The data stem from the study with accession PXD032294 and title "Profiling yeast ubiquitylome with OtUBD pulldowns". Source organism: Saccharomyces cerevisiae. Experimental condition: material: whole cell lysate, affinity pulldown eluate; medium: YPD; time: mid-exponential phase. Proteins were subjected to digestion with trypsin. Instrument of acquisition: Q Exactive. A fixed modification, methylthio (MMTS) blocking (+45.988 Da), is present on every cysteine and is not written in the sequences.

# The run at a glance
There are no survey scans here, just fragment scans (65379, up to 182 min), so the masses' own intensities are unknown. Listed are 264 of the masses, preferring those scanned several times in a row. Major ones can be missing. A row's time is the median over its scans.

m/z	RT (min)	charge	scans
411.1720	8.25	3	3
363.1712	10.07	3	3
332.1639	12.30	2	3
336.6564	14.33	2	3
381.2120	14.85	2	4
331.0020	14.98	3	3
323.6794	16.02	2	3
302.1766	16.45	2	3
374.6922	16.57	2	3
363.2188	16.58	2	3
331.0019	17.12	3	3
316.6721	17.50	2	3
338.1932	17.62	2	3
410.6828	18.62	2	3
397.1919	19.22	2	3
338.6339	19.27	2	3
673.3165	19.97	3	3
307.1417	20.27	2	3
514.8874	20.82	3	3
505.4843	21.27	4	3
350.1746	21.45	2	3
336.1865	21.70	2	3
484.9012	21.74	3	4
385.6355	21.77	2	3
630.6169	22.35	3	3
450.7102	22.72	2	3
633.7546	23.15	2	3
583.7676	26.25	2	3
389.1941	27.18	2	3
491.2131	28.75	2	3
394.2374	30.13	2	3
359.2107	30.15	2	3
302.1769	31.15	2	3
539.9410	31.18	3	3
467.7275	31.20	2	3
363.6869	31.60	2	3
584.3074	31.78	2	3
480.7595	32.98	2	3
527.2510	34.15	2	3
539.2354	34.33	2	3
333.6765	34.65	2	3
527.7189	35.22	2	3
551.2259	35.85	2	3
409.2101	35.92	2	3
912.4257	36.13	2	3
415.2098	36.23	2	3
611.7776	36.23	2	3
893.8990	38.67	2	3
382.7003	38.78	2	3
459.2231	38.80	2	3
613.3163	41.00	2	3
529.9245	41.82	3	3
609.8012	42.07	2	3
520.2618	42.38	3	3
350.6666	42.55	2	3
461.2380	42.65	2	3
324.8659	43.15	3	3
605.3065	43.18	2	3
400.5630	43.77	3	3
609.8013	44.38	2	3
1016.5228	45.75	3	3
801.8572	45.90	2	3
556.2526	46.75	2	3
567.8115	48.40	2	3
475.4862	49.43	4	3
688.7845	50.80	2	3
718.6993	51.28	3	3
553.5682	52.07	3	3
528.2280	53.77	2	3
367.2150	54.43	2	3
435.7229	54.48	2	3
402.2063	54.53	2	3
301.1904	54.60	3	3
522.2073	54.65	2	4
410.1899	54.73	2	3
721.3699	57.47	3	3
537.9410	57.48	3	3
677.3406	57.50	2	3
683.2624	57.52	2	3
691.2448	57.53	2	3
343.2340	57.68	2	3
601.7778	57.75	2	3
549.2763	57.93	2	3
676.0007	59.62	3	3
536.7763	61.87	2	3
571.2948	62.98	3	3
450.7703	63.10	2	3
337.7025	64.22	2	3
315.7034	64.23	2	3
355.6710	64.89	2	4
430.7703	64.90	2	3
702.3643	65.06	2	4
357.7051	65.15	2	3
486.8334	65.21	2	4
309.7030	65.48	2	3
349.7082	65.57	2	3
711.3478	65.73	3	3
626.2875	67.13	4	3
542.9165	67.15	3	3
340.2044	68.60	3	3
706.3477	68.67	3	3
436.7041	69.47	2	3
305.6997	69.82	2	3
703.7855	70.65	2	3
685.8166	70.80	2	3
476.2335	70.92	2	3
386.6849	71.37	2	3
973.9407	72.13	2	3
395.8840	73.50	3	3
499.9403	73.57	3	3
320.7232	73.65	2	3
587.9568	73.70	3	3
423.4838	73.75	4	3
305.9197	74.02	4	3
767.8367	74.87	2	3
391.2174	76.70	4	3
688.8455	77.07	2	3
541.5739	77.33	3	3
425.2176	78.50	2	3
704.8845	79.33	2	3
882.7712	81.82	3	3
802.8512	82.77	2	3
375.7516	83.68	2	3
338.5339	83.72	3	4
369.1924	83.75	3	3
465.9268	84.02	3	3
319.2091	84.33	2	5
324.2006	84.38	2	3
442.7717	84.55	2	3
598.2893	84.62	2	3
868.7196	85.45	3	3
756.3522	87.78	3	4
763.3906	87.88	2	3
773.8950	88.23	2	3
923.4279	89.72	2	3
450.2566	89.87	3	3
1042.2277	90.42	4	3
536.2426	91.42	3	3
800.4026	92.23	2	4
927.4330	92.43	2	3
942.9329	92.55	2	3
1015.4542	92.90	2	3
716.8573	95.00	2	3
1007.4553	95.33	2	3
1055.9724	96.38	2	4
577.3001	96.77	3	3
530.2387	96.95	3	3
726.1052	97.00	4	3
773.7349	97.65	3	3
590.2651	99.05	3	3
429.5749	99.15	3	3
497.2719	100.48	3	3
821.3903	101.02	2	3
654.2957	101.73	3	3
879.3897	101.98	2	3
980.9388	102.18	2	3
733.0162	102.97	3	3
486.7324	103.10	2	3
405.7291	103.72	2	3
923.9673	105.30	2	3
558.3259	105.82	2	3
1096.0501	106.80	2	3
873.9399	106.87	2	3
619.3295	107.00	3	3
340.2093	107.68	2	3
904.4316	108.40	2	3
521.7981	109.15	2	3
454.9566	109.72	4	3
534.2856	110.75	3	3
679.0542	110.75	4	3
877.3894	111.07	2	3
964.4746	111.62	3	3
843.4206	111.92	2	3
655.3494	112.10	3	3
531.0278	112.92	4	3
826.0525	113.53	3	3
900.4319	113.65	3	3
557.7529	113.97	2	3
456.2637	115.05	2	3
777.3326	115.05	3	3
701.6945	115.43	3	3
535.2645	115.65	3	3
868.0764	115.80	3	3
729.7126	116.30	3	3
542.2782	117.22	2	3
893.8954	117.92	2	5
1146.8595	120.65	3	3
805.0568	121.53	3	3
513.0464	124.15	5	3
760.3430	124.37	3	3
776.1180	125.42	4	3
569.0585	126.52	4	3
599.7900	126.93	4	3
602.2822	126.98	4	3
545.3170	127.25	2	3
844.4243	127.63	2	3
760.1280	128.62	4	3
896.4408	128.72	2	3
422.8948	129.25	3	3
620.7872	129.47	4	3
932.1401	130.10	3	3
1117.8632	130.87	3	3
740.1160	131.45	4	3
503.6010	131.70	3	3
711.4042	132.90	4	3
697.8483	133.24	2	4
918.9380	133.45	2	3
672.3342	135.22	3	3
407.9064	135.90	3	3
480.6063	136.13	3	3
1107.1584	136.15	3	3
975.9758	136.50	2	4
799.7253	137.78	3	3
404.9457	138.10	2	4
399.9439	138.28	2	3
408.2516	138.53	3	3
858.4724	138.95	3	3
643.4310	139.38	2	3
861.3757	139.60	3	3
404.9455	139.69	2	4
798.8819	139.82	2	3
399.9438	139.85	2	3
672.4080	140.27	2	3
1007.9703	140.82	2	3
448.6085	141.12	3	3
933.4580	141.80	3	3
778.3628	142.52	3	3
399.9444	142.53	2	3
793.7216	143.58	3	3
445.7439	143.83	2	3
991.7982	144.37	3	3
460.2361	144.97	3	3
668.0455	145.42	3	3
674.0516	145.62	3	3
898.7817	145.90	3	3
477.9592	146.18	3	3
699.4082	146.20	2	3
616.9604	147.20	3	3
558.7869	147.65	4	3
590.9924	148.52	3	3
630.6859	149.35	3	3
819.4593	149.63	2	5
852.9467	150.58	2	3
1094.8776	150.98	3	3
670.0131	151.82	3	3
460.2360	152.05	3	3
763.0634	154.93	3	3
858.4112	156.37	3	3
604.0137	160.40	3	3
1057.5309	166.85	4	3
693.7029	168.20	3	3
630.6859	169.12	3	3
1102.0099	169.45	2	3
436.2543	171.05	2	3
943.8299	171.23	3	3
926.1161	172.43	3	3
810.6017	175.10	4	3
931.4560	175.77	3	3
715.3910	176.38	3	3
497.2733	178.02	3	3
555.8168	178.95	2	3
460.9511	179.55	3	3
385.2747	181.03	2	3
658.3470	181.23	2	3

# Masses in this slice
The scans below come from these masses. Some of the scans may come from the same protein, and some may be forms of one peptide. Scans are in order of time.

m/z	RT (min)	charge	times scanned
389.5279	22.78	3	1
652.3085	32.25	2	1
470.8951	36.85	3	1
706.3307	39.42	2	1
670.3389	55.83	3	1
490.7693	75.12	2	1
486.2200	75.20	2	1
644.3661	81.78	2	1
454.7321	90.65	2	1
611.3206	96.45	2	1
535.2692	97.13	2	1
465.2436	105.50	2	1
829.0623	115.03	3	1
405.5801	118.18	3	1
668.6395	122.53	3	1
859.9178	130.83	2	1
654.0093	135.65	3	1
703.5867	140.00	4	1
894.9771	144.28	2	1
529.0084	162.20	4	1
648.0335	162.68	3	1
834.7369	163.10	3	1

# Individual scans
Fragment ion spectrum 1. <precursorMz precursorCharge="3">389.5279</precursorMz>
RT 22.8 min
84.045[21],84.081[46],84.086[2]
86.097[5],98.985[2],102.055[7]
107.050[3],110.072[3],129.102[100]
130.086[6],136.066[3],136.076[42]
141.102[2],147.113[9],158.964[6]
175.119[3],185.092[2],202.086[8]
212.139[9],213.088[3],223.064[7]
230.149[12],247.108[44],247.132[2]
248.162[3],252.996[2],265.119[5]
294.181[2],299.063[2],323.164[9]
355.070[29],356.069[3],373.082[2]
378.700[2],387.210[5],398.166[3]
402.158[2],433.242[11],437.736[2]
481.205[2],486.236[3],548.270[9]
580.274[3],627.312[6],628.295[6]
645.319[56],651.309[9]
Peptide call: EYTKPDGQTK (99%)
Peak assignments: y1 (147.113) | y2 (248.162) | y4 (433.242) | y5 (548.270) | y6 (645.319) | y6 2+ (323.164) | y7 2+ (387.210) | y8 2+ (437.736) | y1-H2O (129.102) | y1-NH3 (130.086) | y2-H2O (230.149) | y6-H2O (627.312) | y6-NH3 (628.295) | y7-NH3 2+ (378.700) | a1 (102.055) | a2 (265.119) | internal-PDGQ (398.166) | imm E-H2O (84.045) | imm K-NH3 (84.081) | imm Y (136.076)

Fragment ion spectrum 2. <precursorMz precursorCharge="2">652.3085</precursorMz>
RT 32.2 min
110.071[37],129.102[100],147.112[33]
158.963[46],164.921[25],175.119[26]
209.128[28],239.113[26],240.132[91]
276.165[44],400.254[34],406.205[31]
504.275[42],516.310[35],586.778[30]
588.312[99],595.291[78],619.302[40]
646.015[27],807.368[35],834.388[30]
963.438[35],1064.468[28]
Peptide call: (pyro)-QKTESQDVETR (99%)
Peak assignments: y1 (175.119) | y2 (276.165) | y4 (504.275) | y5 (619.302) | y7 (834.388) | y8 (963.438) | y9 (1064.468) | b2 (240.132)

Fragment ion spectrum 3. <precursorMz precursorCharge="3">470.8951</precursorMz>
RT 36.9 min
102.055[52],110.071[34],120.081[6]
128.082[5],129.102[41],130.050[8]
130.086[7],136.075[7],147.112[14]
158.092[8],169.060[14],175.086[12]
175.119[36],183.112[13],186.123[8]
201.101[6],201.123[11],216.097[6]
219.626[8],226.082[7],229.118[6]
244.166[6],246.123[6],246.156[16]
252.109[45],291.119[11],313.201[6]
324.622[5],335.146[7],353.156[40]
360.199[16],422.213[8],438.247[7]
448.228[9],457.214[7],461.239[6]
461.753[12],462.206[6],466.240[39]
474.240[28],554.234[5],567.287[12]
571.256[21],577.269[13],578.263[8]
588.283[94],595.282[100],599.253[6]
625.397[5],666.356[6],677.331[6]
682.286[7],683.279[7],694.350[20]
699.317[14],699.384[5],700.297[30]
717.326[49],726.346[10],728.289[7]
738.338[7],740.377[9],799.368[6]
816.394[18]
Peptide call: HNTLEVENNNAR (99%)
Peak assignments: y1 (175.119) | y2 (246.156) | y3 (360.199) | y4 (474.240) | y5 (588.283) | y6 (717.326) | y7 (816.394) | b2 (252.109) | b3 (353.156) | b4 (466.240) | b5 (595.282) | b6 (694.350) | y1-NH3 (158.092) | y4-NH3 (457.214) | y5-NH3 (571.256) | y6-H2O (699.317) | y6-NH3 (700.297) | y7-NH3 (799.368) | b3-H2O (335.146) | b4-H2O (448.228) | b5-H2O (577.269) | a4 (438.247) | a5 (567.287) | a6 (666.356) | internal-EV-CO (201.123) | internal-NT (216.097) | internal-EV (229.118) | imm E (102.055) | imm H (110.071)

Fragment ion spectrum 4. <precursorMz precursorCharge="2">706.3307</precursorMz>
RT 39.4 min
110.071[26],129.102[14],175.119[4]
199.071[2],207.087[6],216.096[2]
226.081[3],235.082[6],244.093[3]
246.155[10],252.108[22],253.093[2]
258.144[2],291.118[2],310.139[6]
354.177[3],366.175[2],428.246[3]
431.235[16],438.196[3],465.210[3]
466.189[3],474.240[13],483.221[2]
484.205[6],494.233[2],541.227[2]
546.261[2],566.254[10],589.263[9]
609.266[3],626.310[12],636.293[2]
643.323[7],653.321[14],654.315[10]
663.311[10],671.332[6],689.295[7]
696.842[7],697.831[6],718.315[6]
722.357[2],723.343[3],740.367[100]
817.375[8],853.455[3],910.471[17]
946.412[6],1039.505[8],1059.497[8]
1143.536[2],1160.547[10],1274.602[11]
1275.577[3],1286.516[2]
Against scan 3, the neutral mass is about 0.98 Da heavier. Shared peaks include scan 3's b2, y1, y2 and y4. Shifted by that mass: that scan's y5 to 589.263, y6 to 718.315, y7 to 817.375.
Peptide call: HNTLEVEN(deam)NNAR (95%)
Peak assignments: y1 (175.119) | y2 (246.155) | y4 (474.240) | y5 (589.263) | y6 (718.315) | y7 (817.375) | y8 (946.412) | y9 (1059.497) | y10 (1160.547) | y11 (1274.602) | b2 (252.108) | y8-NH3 2+ (465.210) | y10-NH3 (1143.536) | b2-NH3 (235.082) | parent-NH3 2+ (697.831) | imm H (110.071)

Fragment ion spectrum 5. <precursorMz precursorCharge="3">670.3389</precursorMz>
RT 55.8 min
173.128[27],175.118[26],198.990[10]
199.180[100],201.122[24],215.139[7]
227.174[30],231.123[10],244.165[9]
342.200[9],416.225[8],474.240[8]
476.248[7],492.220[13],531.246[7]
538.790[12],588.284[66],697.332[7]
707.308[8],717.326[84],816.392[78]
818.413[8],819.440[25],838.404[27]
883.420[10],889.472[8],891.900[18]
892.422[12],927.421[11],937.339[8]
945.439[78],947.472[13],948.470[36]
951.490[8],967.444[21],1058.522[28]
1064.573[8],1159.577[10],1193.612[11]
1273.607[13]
Compared with scan 3, this peptide measures about 598.33 Da heavier. Recurring here: that scan's y1, y4, y5, y6 and y7. Shifted by that mass: that scan's b3 to 951.490 (b8 here), b4 to 1064.573 (b9 here), b5 to 1193.612 (b10 here).
Peptide call: ILDEKHNTLEVENNNAR (99%)
Peak assignments: y1 (175.118) | y4 (474.240) | y5 (588.284) | y6 (717.326) | y7 (816.392) | y8 (945.439) | y9 (1058.522) | y10 (1159.577) | y11 (1273.607) | y16 2+ (948.470) | b2 (227.174) | b3 (342.200) | b8 (951.490) | b8 2+ (476.248) | b9 (1064.573) | b10 (1193.612) | y8-H2O (927.421) | y12-NH3 2+ (697.332) | y15-NH3 2+ (883.420) | a2 (199.180) | internal-TL (215.139)

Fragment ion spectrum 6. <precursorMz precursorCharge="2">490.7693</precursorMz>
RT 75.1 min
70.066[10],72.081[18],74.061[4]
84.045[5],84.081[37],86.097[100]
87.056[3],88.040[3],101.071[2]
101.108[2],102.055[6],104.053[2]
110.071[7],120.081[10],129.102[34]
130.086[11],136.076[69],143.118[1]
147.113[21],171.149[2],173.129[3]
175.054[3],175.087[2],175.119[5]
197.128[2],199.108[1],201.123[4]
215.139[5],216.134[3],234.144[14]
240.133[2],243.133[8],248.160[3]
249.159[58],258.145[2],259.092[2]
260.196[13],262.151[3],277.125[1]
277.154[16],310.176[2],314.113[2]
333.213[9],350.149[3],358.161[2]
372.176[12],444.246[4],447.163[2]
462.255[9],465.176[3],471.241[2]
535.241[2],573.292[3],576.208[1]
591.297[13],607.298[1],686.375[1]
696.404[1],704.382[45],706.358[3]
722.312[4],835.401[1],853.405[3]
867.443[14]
Peptide call: LYLEEVSK (99%)
Peak assignments: y1 (147.113) | y2 (234.144) | y3 (333.213) | y4 (462.255) | y5 (591.297) | y6 (704.382) | y7 (867.443) | b2 (277.154) | y1-H2O (129.102) | y1-NH3 (130.086) | y2-H2O (216.134) | y4-H2O (444.246) | y5-H2O (573.292) | y6-H2O (686.375) | a2 (249.159) | internal-LE-CO (215.139) | internal-LE (243.133) | internal-EE (259.092) | internal-EEV (358.161) | internal-LEE (372.176) | internal-LEEV (471.241) | internal-YLEE (535.241) | imm V (72.081) | imm E-H2O (84.045) | imm K-NH3 (84.081) | imm L/I (86.097) | imm K (101.108) | imm E (102.055) | imm Y (136.076)

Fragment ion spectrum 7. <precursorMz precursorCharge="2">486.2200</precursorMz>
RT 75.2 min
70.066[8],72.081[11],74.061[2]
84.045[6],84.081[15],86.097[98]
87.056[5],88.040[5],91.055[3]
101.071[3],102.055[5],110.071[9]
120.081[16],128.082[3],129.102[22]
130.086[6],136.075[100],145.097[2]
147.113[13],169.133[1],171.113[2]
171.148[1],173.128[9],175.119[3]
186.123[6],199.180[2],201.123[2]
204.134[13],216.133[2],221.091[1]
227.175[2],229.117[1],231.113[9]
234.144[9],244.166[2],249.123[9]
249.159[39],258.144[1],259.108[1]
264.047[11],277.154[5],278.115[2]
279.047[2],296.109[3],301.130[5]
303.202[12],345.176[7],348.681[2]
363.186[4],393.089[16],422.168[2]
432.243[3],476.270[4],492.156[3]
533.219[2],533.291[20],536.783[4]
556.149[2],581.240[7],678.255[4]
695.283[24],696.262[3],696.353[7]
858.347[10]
Peptide call: LYNCEVGK (99%)
Peak assignments: y1 (147.113) | y2 (204.134) | y3 (303.202) | y4 (432.243) | y5 (581.240) | y6 (695.283) | y7 (858.347) | b2 (277.154) | y1-H2O (129.102) | y1-NH3 (130.086) | y2-H2O (186.123) | y6-NH3 (678.255) | a2 (249.159) | internal-EV-CO (201.123) | internal-EV (229.117) | internal-NC (264.047) | internal-YN (278.115) | internal-CE (279.047) | internal-NCE (393.089) | internal-NCEV (492.156) | internal-YNCE (556.149) | imm V (72.081) | imm E-H2O (84.045) | imm K-NH3 (84.081) | imm L/I (86.097) | imm N (87.056) | imm E (102.055) | imm Y (136.075)
Looks chimeric with: EFYGLESK (2+), giving y2 (234.144) | y3 (363.186) | y4 (476.270) | y5 (533.291) | y6 (696.353)

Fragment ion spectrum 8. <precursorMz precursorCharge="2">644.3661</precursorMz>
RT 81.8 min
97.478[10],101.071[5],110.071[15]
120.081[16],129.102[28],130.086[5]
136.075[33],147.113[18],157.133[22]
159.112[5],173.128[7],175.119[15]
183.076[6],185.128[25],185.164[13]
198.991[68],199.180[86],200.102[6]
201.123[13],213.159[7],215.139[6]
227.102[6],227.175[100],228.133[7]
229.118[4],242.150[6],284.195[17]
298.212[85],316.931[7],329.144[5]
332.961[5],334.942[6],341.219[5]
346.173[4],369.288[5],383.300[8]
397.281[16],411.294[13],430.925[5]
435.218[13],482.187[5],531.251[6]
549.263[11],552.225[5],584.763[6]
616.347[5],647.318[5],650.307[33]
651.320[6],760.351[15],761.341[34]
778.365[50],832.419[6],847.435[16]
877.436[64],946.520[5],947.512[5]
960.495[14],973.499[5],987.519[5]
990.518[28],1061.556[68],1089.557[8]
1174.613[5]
Peptide call: LLALVQTNSNSK (99%)
Peak assignments: y1 (147.113) | y4 (435.218) | y5 (549.263) | y6 (650.307) | y7 (778.365) | y8 (877.436) | y9 (990.518) | y10 (1061.556) | b2 (227.175) | b3 (298.212) | b4 (411.294) | y1-H2O (129.102) | y1-NH3 (130.086) | y5-H2O (531.251) | y7-H2O (760.351) | y7-NH3 (761.341) | y9-NH3 (973.499) | a2 (199.180) | a4 (383.300) | internal-LA-CO (157.133) | internal-LA (185.128) | internal-LV-CO (185.164) | internal-LV (213.159) | internal-VQ (228.133) | internal-ALV (284.195) | internal-LVQ (341.219) | internal-LALV (397.281) | imm Q (101.071)

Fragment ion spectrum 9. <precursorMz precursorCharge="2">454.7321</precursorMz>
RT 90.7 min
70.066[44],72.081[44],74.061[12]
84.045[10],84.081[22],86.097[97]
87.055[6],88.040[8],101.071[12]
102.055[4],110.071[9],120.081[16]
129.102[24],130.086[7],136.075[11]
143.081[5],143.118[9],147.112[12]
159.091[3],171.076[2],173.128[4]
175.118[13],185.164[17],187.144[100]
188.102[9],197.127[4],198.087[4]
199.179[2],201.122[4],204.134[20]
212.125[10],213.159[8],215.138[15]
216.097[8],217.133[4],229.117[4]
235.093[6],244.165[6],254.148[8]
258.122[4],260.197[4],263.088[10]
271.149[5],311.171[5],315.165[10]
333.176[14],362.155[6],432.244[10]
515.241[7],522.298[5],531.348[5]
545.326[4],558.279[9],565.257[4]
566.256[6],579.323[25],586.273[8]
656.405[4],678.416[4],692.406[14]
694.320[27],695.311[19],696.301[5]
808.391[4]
Peptide call: TLCLVEGK (99%)
Peak assignments: y1 (147.112) | y2 (204.134) | y3 (333.176) | y4 (432.244) | y5 (545.326) | y6 (694.320) | b2 (215.138) | y1-H2O (129.102) | y1-NH3 (130.086) | y3-H2O (315.165) | b2-H2O (197.127) | b5-H2O (558.279) | a1 (74.061) | a2 (187.144) | internal-LV-CO (185.164) | internal-VE-CO (201.122) | internal-LV (213.159) | internal-VE (229.117) | internal-LC-CO (235.093) | internal-LC (263.088) | internal-CLV (362.155) | imm V (72.081) | imm E-H2O (84.045) | imm K-NH3 (84.081) | imm L/I (86.097) | imm E (102.055)
Looks chimeric with: NRPM(ox)APFGTIIK (3+), giving y2 (260.197) | b2 (271.149) | b4 (515.241) | y5 (531.348) | b5 (586.273) | y6 (678.416)

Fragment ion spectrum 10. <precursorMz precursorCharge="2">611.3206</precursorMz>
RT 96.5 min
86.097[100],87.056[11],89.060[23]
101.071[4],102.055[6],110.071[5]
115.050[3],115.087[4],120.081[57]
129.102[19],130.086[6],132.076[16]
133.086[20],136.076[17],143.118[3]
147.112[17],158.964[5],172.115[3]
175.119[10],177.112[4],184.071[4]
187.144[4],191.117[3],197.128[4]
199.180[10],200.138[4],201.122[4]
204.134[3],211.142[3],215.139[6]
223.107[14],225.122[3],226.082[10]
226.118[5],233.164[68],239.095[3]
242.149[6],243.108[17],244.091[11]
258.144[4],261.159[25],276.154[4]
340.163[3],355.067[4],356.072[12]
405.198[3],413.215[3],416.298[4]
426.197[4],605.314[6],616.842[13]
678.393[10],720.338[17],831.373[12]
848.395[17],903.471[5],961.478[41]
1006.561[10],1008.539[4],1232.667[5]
Peptide call: FIIQDSIEEK (99%)
Peak assignments: y1 (147.112) | y2 (276.154) | y3 (405.198) | y5 (605.314) | y6 (720.338) | y7 (848.395) | y8 (961.478) | b2 (261.159) | y1-H2O (129.102) | y1-NH3 (130.086) | y2-H2O (258.144) | y7-NH3 (831.373) | a2 (233.164) | internal-SI (201.122) | internal-IQ (242.149) | internal-QD (244.091) | imm L/I (86.097) | imm Q (101.071) | imm E (102.055) | imm F (120.081)

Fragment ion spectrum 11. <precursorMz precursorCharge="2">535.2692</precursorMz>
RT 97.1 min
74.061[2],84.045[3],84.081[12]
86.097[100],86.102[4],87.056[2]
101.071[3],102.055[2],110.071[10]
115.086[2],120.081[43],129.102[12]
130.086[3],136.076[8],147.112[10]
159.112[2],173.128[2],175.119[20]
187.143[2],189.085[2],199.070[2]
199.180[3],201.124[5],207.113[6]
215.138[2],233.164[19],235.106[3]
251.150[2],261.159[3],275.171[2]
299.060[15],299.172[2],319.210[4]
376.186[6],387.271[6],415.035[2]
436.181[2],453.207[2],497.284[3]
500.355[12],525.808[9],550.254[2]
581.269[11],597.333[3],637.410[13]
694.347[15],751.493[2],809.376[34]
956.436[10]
Peptide call: IFDIQYDR (99%)
Peak assignments: y1 (175.119) | y3 (453.207) | y4 (581.269) | y5 (694.347) | y6 (809.376) | y7 (956.436) | b2 (261.159) | b3 (376.186) | y3-NH3 (436.181) | a2 (233.164) | imm Q-NH3 (84.045) | imm L/I (86.097) | imm Q (101.071) | imm F (120.081) | imm Y (136.076)

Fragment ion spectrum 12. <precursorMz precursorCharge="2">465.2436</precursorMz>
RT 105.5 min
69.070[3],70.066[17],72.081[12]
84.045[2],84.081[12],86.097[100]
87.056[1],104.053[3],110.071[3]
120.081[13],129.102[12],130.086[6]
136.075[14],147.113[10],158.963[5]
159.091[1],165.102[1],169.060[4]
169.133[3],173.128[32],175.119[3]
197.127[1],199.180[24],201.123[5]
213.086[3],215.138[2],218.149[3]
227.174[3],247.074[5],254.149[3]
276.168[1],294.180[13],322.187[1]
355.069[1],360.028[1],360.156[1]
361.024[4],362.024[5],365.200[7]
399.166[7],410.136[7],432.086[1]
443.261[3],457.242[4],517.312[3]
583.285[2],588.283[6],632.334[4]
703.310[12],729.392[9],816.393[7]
Peptide call: IIDMYFK (99%)
Peak assignments: y1 (147.113) | y2 (294.180) | y3 (457.242) | y4 (588.283) | y5 (703.310) | y6 (816.393) | b2 (227.174) | y1-H2O (129.102) | y1-NH3 (130.086) | y2-H2O (276.168) | a2 (199.180) | internal-DM (247.074) | internal-IDM (360.156) | internal-DMY (410.136) | imm K-NH3 (84.081) | imm L/I (86.097) | imm M (104.053) | imm F (120.081) | imm Y (136.075)

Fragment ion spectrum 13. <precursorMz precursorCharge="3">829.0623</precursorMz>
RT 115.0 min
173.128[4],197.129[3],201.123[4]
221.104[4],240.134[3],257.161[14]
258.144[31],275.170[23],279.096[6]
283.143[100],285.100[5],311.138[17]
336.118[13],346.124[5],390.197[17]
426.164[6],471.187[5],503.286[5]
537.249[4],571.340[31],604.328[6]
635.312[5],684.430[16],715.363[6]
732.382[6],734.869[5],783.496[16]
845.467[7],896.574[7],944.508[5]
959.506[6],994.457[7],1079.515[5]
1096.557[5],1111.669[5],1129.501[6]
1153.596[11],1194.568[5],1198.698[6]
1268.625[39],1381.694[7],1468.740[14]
Peptide call: FYDGYNGSISIN(deam)GHNIQTIDQK (99%)
Peak assignments: y2 (275.170) | y3 (390.197) | y4 (503.286) | y5 (604.328) | y6 (732.382) | y7 (845.467) | y8 (959.506) | y9 (1096.557) | y10 (1153.596) | y11 (1268.625) | y12 (1381.694) | y13 (1468.740) | y13 2+ (734.869) | b2 (311.138) | b3 (426.164) | y2-H2O (257.161) | y2-NH3 (258.144) | y6-NH3 (715.363) | y20-NH3 2+ (1079.515) | a2 (283.143) | internal-SI-CO (173.128) | internal-SI (201.123) | internal-YD (279.096) | internal-YDG (336.118)

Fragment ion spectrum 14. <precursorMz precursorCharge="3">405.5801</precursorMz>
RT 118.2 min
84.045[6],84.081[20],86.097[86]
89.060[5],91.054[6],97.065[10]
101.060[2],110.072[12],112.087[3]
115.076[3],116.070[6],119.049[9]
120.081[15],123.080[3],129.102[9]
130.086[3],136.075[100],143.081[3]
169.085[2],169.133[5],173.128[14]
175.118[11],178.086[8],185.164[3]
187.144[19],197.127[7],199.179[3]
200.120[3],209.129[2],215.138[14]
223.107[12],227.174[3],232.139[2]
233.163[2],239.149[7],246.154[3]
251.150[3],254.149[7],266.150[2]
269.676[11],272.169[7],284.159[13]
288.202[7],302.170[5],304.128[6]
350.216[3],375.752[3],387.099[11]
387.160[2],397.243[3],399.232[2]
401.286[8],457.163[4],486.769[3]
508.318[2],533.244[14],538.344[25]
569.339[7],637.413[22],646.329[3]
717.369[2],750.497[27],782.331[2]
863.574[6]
Peptide call: YSTILVHILR (99%)
Peak assignments: y1 (175.118) | y2 (288.202) | y3 (401.286) | y4 (538.344) | y4 2+ (269.676) | y5 (637.413) | y6 (750.497) | y6 2+ (375.752) | y7 (863.574) | a2 (223.107) | internal-TI-CO (187.144) | internal-TI-H2O (197.127) | internal-IL-CO (199.179) | internal-TI (215.138) | internal-IL (227.174) | internal-HI (251.150) | internal-STI-H2O (284.159) | internal-STI (302.170) | internal-LVH (350.216) | imm L/I (86.097) | imm H (110.072) | imm R-NH3 (112.087) | imm Y (136.075)

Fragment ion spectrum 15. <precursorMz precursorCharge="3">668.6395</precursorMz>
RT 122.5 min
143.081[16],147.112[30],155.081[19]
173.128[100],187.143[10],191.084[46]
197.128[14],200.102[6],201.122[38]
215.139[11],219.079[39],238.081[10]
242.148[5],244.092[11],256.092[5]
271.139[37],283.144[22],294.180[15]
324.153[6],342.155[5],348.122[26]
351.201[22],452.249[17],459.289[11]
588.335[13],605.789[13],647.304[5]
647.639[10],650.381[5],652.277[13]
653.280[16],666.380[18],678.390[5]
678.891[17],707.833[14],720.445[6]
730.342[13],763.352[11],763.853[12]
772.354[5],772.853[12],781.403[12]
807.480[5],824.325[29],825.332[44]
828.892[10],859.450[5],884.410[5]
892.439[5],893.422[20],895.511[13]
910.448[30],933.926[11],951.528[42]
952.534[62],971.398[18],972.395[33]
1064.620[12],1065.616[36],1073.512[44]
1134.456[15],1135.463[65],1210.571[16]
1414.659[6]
Peptide call: M(ox)AEIEGFHYEDTLTGFK (99%)
Peak assignments: y1 (147.112) | y2 (294.180) | y3 (351.201) | y4 (452.249) | y6 (666.380) | y7 (781.403) | y8 (910.448) | y9 (1073.512) | y10 (1210.571) | y10 2+ (605.789) | y12 (1414.659) | y12 2+ (707.833) | y13 2+ (772.354) | y14 2+ (828.892) | y15 2+ (893.422) | b2 (219.079) | b3 (348.122) | y8-H2O (892.439) | y13-H2O 2+ (763.352) | y15-H2O 2+ (884.410) | b2-CH4SO (155.081) | b7-CH4SO (730.342) | a2 (191.084) | parent-CH4SO 3+ (647.304) | internal-GFH (342.155) | parent-CH4SO 3+ M+1 (647.639) | y13-H2O 2+ M+1 (763.853)

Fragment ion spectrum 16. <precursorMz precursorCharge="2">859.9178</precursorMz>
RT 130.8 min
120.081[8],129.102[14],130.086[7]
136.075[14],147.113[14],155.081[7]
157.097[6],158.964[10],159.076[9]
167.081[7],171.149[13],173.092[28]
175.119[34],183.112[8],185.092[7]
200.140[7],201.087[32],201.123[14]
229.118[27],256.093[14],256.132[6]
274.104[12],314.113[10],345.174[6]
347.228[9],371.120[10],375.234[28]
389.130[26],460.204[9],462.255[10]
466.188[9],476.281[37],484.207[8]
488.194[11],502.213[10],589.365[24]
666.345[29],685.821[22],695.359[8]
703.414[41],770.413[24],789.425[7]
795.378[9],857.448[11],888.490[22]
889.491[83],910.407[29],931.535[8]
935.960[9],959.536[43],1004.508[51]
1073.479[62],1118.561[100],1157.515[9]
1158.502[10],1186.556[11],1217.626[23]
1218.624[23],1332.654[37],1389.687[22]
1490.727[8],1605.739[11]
Peptide call: IDGTDVNDWNLTSLR (99%)
Peak assignments: y1 (175.119) | y3 (375.234) | y4 (476.281) | y5 (589.365) | y6 (703.414) | y7 (889.491) | y8 (1004.508) | y9 (1118.561) | y10 (1217.626) | y11 (1332.654) | y13 (1490.727) | y14 (1605.739) | b2 (229.118) | b5 (502.213) | b5-H2O (484.207) | a2 (201.123) | internal-GT (159.076) | internal-DGT-H2O (256.093) | internal-DGT (274.104) | internal-DGTD (389.130) | y10 M+1 (1218.624)

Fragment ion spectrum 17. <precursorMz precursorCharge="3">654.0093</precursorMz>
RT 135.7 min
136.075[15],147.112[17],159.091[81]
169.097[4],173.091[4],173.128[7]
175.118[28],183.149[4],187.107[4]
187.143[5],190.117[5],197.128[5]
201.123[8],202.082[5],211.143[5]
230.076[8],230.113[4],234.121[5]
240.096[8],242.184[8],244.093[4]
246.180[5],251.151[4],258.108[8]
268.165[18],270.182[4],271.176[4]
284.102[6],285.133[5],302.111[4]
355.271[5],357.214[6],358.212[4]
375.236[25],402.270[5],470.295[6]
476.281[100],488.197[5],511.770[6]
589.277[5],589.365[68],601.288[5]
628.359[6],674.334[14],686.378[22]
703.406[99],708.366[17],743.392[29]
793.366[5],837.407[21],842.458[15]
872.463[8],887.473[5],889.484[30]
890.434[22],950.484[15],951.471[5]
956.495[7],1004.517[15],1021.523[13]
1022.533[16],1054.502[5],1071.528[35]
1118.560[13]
Against scan 16, this peptide measures about 241.19 Da heavier. Recurring here: that scan's y1, y3, y4, y5, y6, y7, y8 and y9. Moved by the same mass: that scan's b2 to 470.295 (b4 here), b5 to 743.392 (b7 here).
Peptide call: IKIDGTDVNDWNLTSLR (99%)
Peak assignments: y1 (175.118) | y3 (375.236) | y4 (476.281) | y5 (589.365) | y6 (703.406) | y7 (889.484) | y8 (1004.517) | y9 (1118.560) | b2 (242.184) | b3 (355.271) | b4 (470.295) | b6 (628.359) | b7 (743.392) | b8 (842.458) | b9 (956.495) | b10 (1071.528) | y2-NH3 (271.176) | y3-NH3 (358.212) | y6-NH3 (686.378) | y7-NH3 (872.463) | b10-NH3 (1054.502) | internal-SL-CO (173.128) | internal-SL (201.123) | internal-ND-CO (202.082) | internal-ND (230.076) | internal-DW (302.111) | internal-KID (357.214) | imm W (159.091)

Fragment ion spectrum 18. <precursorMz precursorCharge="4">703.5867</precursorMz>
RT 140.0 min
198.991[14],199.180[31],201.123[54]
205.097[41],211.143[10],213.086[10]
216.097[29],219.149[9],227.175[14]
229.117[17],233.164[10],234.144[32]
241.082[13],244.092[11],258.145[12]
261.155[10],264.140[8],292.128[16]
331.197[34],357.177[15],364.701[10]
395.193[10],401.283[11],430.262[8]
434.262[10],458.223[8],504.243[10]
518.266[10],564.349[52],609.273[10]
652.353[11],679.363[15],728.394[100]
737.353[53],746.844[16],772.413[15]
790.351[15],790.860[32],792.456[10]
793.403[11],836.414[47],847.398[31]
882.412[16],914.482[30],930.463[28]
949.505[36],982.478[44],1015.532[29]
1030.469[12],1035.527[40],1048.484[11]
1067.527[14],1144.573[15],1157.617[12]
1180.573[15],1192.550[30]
Peptide call: FGSQEEGLSLALSHYFDHNSGTSISK (99%)
Peak assignments: y2 (234.144) | y4 (434.262) | y7 (679.363) | y8 (793.403) | y9 (930.463) | y11 (1192.550) | y13 2+ (746.844) | y14 2+ (790.351) | y16 2+ (882.412) | y18 2+ (982.478) | y20 2+ (1067.527) | b2 (205.097) | b3 (292.128) | b10 (1048.484) | b10-H2O (1030.469) | internal-GLS (258.145)

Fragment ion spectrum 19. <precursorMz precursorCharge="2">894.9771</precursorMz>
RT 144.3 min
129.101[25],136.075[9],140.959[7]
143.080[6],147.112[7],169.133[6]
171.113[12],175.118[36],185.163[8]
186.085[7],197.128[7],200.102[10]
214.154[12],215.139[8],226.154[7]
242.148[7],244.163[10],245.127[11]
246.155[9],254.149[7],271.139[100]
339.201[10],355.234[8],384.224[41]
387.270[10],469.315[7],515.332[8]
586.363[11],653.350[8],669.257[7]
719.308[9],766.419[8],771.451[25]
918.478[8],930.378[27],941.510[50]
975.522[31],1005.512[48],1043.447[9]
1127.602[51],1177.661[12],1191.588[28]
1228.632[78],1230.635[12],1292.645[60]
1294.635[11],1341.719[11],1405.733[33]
Peptide call: AAQLLTWSM(ox)NAAQLVR (99%)
Peak assignments: y1 (175.118) | y3 (387.270) | y4 (515.332) | y5 (586.363) | y7 (771.451) | y8 (918.478) | y9 (1005.512) | y10 (1191.588) | y11 (1292.645) | y12 (1405.733) | b2 (143.080) | b3 (271.139) | b4 (384.224) | y9-CH4SO (941.510) | y11-CH4SO (1228.632) | y12-CH4SO (1341.719) | b7-H2O (766.419) | internal-NA (186.085) | internal-LT-H2O (197.128) | internal-AQ (200.102) | internal-QL-CO (214.154) | internal-LT (215.139) | internal-QL (242.148) | internal-QLL (355.234)

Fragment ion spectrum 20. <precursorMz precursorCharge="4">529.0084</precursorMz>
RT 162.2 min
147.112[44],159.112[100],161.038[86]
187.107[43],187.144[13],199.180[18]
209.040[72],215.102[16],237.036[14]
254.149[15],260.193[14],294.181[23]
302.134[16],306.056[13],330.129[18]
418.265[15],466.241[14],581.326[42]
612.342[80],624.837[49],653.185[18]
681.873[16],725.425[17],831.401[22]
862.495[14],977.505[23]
Peptide call: SCSVDDVLSALDHIGHSALK (99%)
Peak assignments: y1 (147.112) | y2 (260.193) | y4 (418.265) | y6 (612.342) | y7 (725.425) | y8 (862.495) | y9 (977.505) | y11 2+ (581.326) | y12 2+ (624.837) | b2 (237.036) | b6 (653.185) | b3-H2O (306.056) | a2 (209.040) | internal-SV-CO (159.112) | internal-SV (187.107) | internal-VD (215.102) | internal-SVD (302.134) | internal-VDD (330.129)

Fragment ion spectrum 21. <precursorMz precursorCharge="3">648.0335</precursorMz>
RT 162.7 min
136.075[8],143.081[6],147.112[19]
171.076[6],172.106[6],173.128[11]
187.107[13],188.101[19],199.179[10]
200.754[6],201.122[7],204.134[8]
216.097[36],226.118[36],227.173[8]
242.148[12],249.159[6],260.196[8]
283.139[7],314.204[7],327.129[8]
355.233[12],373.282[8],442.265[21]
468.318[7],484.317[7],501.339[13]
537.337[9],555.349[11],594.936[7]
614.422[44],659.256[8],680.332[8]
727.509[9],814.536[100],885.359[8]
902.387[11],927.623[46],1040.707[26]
Peptide call: NTESSTGPQLLSIIQIIK (99%)
Peak assignments: y1 (147.112) | y2 (260.196) | y3 (373.282) | y4 (501.339) | y5 (614.422) | y6 (727.509) | y7 (814.536) | y8 (927.623) | y9 (1040.707) | b2 (216.097) | b9 (902.387) | y4-NH3 (484.317) | b3-H2O (327.129) | b7-H2O (659.256) | b9-NH3 (885.359) | a2 (188.101) | internal-LS-CO (173.128) | internal-LL-CO (199.179) | internal-LS (201.122) | internal-PQ (226.118) | internal-LL (227.173) | internal-QL (242.148) | internal-GPQ (283.139) | internal-LLS (314.204) | internal-QLL (355.233) | internal-QLLS (442.265) | internal-IIQI (468.318)

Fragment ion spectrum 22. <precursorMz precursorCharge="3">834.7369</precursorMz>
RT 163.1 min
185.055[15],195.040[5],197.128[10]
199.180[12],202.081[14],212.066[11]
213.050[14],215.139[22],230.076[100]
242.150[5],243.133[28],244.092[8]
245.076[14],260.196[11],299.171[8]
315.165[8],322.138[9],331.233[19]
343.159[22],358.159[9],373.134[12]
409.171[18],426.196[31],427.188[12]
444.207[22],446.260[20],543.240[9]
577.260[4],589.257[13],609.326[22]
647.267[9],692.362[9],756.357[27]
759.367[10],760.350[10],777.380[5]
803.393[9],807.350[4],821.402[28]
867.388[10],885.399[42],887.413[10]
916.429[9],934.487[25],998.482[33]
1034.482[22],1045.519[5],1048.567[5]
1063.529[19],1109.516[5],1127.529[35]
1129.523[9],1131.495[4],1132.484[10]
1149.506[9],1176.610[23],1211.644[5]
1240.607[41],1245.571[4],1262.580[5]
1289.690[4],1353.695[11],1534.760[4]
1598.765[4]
Peptide call: DNLTYGLQDEILEIEM(ox)YDALK (99%)
Peak assignments: y2 (260.196) | y3 (331.233) | y4 (446.260) | y5 (609.326) | y6 (756.357) | y7 (885.399) | y8 (998.482) | y9 (1127.529) | y10 (1240.607) | y11 (1353.695) | b2 (230.076) | b3 (343.159) | b4 (444.207) | b7 (777.380) | b10 (1149.506) | b11 (1262.580) | y6-CH4SO (692.362) | y7-CH4SO (821.402) | y7-H2O (867.388) | y8-CH4SO (934.487) | y9-CH4SO (1063.529) | y9-H2O (1109.516) | y10-CH4SO (1176.610) | y11-CH4SO (1289.690) | b2-H2O (212.066) | b2-NH3 (213.050) | b4-H2O (426.196) | b5-H2O (589.257) | b6-NH3 (647.267) | b7-H2O (759.367) | b7-NH3 (760.350) | b8-H2O (887.413) | b10-H2O (1131.495) | b10-NH3 (1132.484) | b11-NH3 (1245.571) | a2 (202.081) | a3 (315.165) | internal-LT-H2O (197.128) | internal-LT (215.139) | internal-LQ (242.150) | internal-EI (243.133) | internal-QD (244.092) | internal-DE (245.076) | internal-GLQ (299.171) | internal-TYG (322.138) | internal-DEI (358.159) | internal-QDE (373.134)

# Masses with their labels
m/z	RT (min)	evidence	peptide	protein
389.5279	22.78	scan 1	EYTKPDGQTK	AQR1
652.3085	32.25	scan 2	(pyro)-QKTESQDVETR	DPB4
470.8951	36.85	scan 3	HNTLEVENNNAR	STE6
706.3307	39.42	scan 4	HNTLEVEN(deam)NNAR	STE6
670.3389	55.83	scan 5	ILDEKHNTLEVENNNAR	STE6
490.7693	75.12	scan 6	LYLEEVSK	PRM15
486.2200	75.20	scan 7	LYNCEVGK	STE6
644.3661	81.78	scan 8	LLALVQTNSNSK	RAD5
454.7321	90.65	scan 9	TLCLVEGK	PRM15
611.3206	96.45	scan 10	FIIQDSIEEK	RAD5
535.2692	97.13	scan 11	IFDIQYDR	RAD5
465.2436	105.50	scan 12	IIDMYFK	AQR1
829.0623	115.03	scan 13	FYDGYNGSISIN(deam)GHNIQTIDQK	STE6
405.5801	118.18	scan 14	YSTILVHILR	RAD5
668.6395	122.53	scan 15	M(ox)AEIEGFHYEDTLTGFK	PRM15
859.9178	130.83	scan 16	IDGTDVNDWNLTSLR	STE6
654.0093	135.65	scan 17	IKIDGTDVNDWNLTSLR	STE6
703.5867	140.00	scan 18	FGSQEEGLSLALSHYFDHNSGTSISK	RAD5
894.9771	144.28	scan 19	AAQLLTWSM(ox)NAAQLVR	STE6
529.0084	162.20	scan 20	SCSVDDVLSALDHIGHSALK	DPB4
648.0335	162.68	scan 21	NTESSTGPQLLSIIQIIK	STE6
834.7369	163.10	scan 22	DNLTYGLQDEILEIEM(ox)YDALK	STE6

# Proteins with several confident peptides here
- Scans 1 and 12: 2 peptides of Probable transporter AQR1 (AQR1, P53943). These scans cover residues 26-35 and 399-405 of its 586 residues.
- Scans 2 and 20: 2 peptides of DNA polymerase epsilon subunit D (DPB4, Q04603). These scans cover residues 89-108 and 179-189 of its 196 residues.
- Scans 3, 4, 5, 7, 13, 16, 17, 19, 21 and 22: 9 peptides of Alpha-factor-transporting ATPase (STE6, P12866). These scans cover residues 212-227, 408-429, 688-705, 1018-1034, 1103-1127 and 1146-1166 of its 1290 residues.
- Scans 6, 9 and 15: 3 peptides of Phosphoribomutase (PRM15, Q03262). These scans cover residues 225-232, 270-277 and 391-407 of its 622 residues.
- Scans 8, 10, 11, 14 and 18: 5 peptides of DNA repair protein RAD5 (RAD5, P32849). These scans cover residues 101-126, 230-237, 828-837, 969-980 and 1125-1134 of its 1169 residues.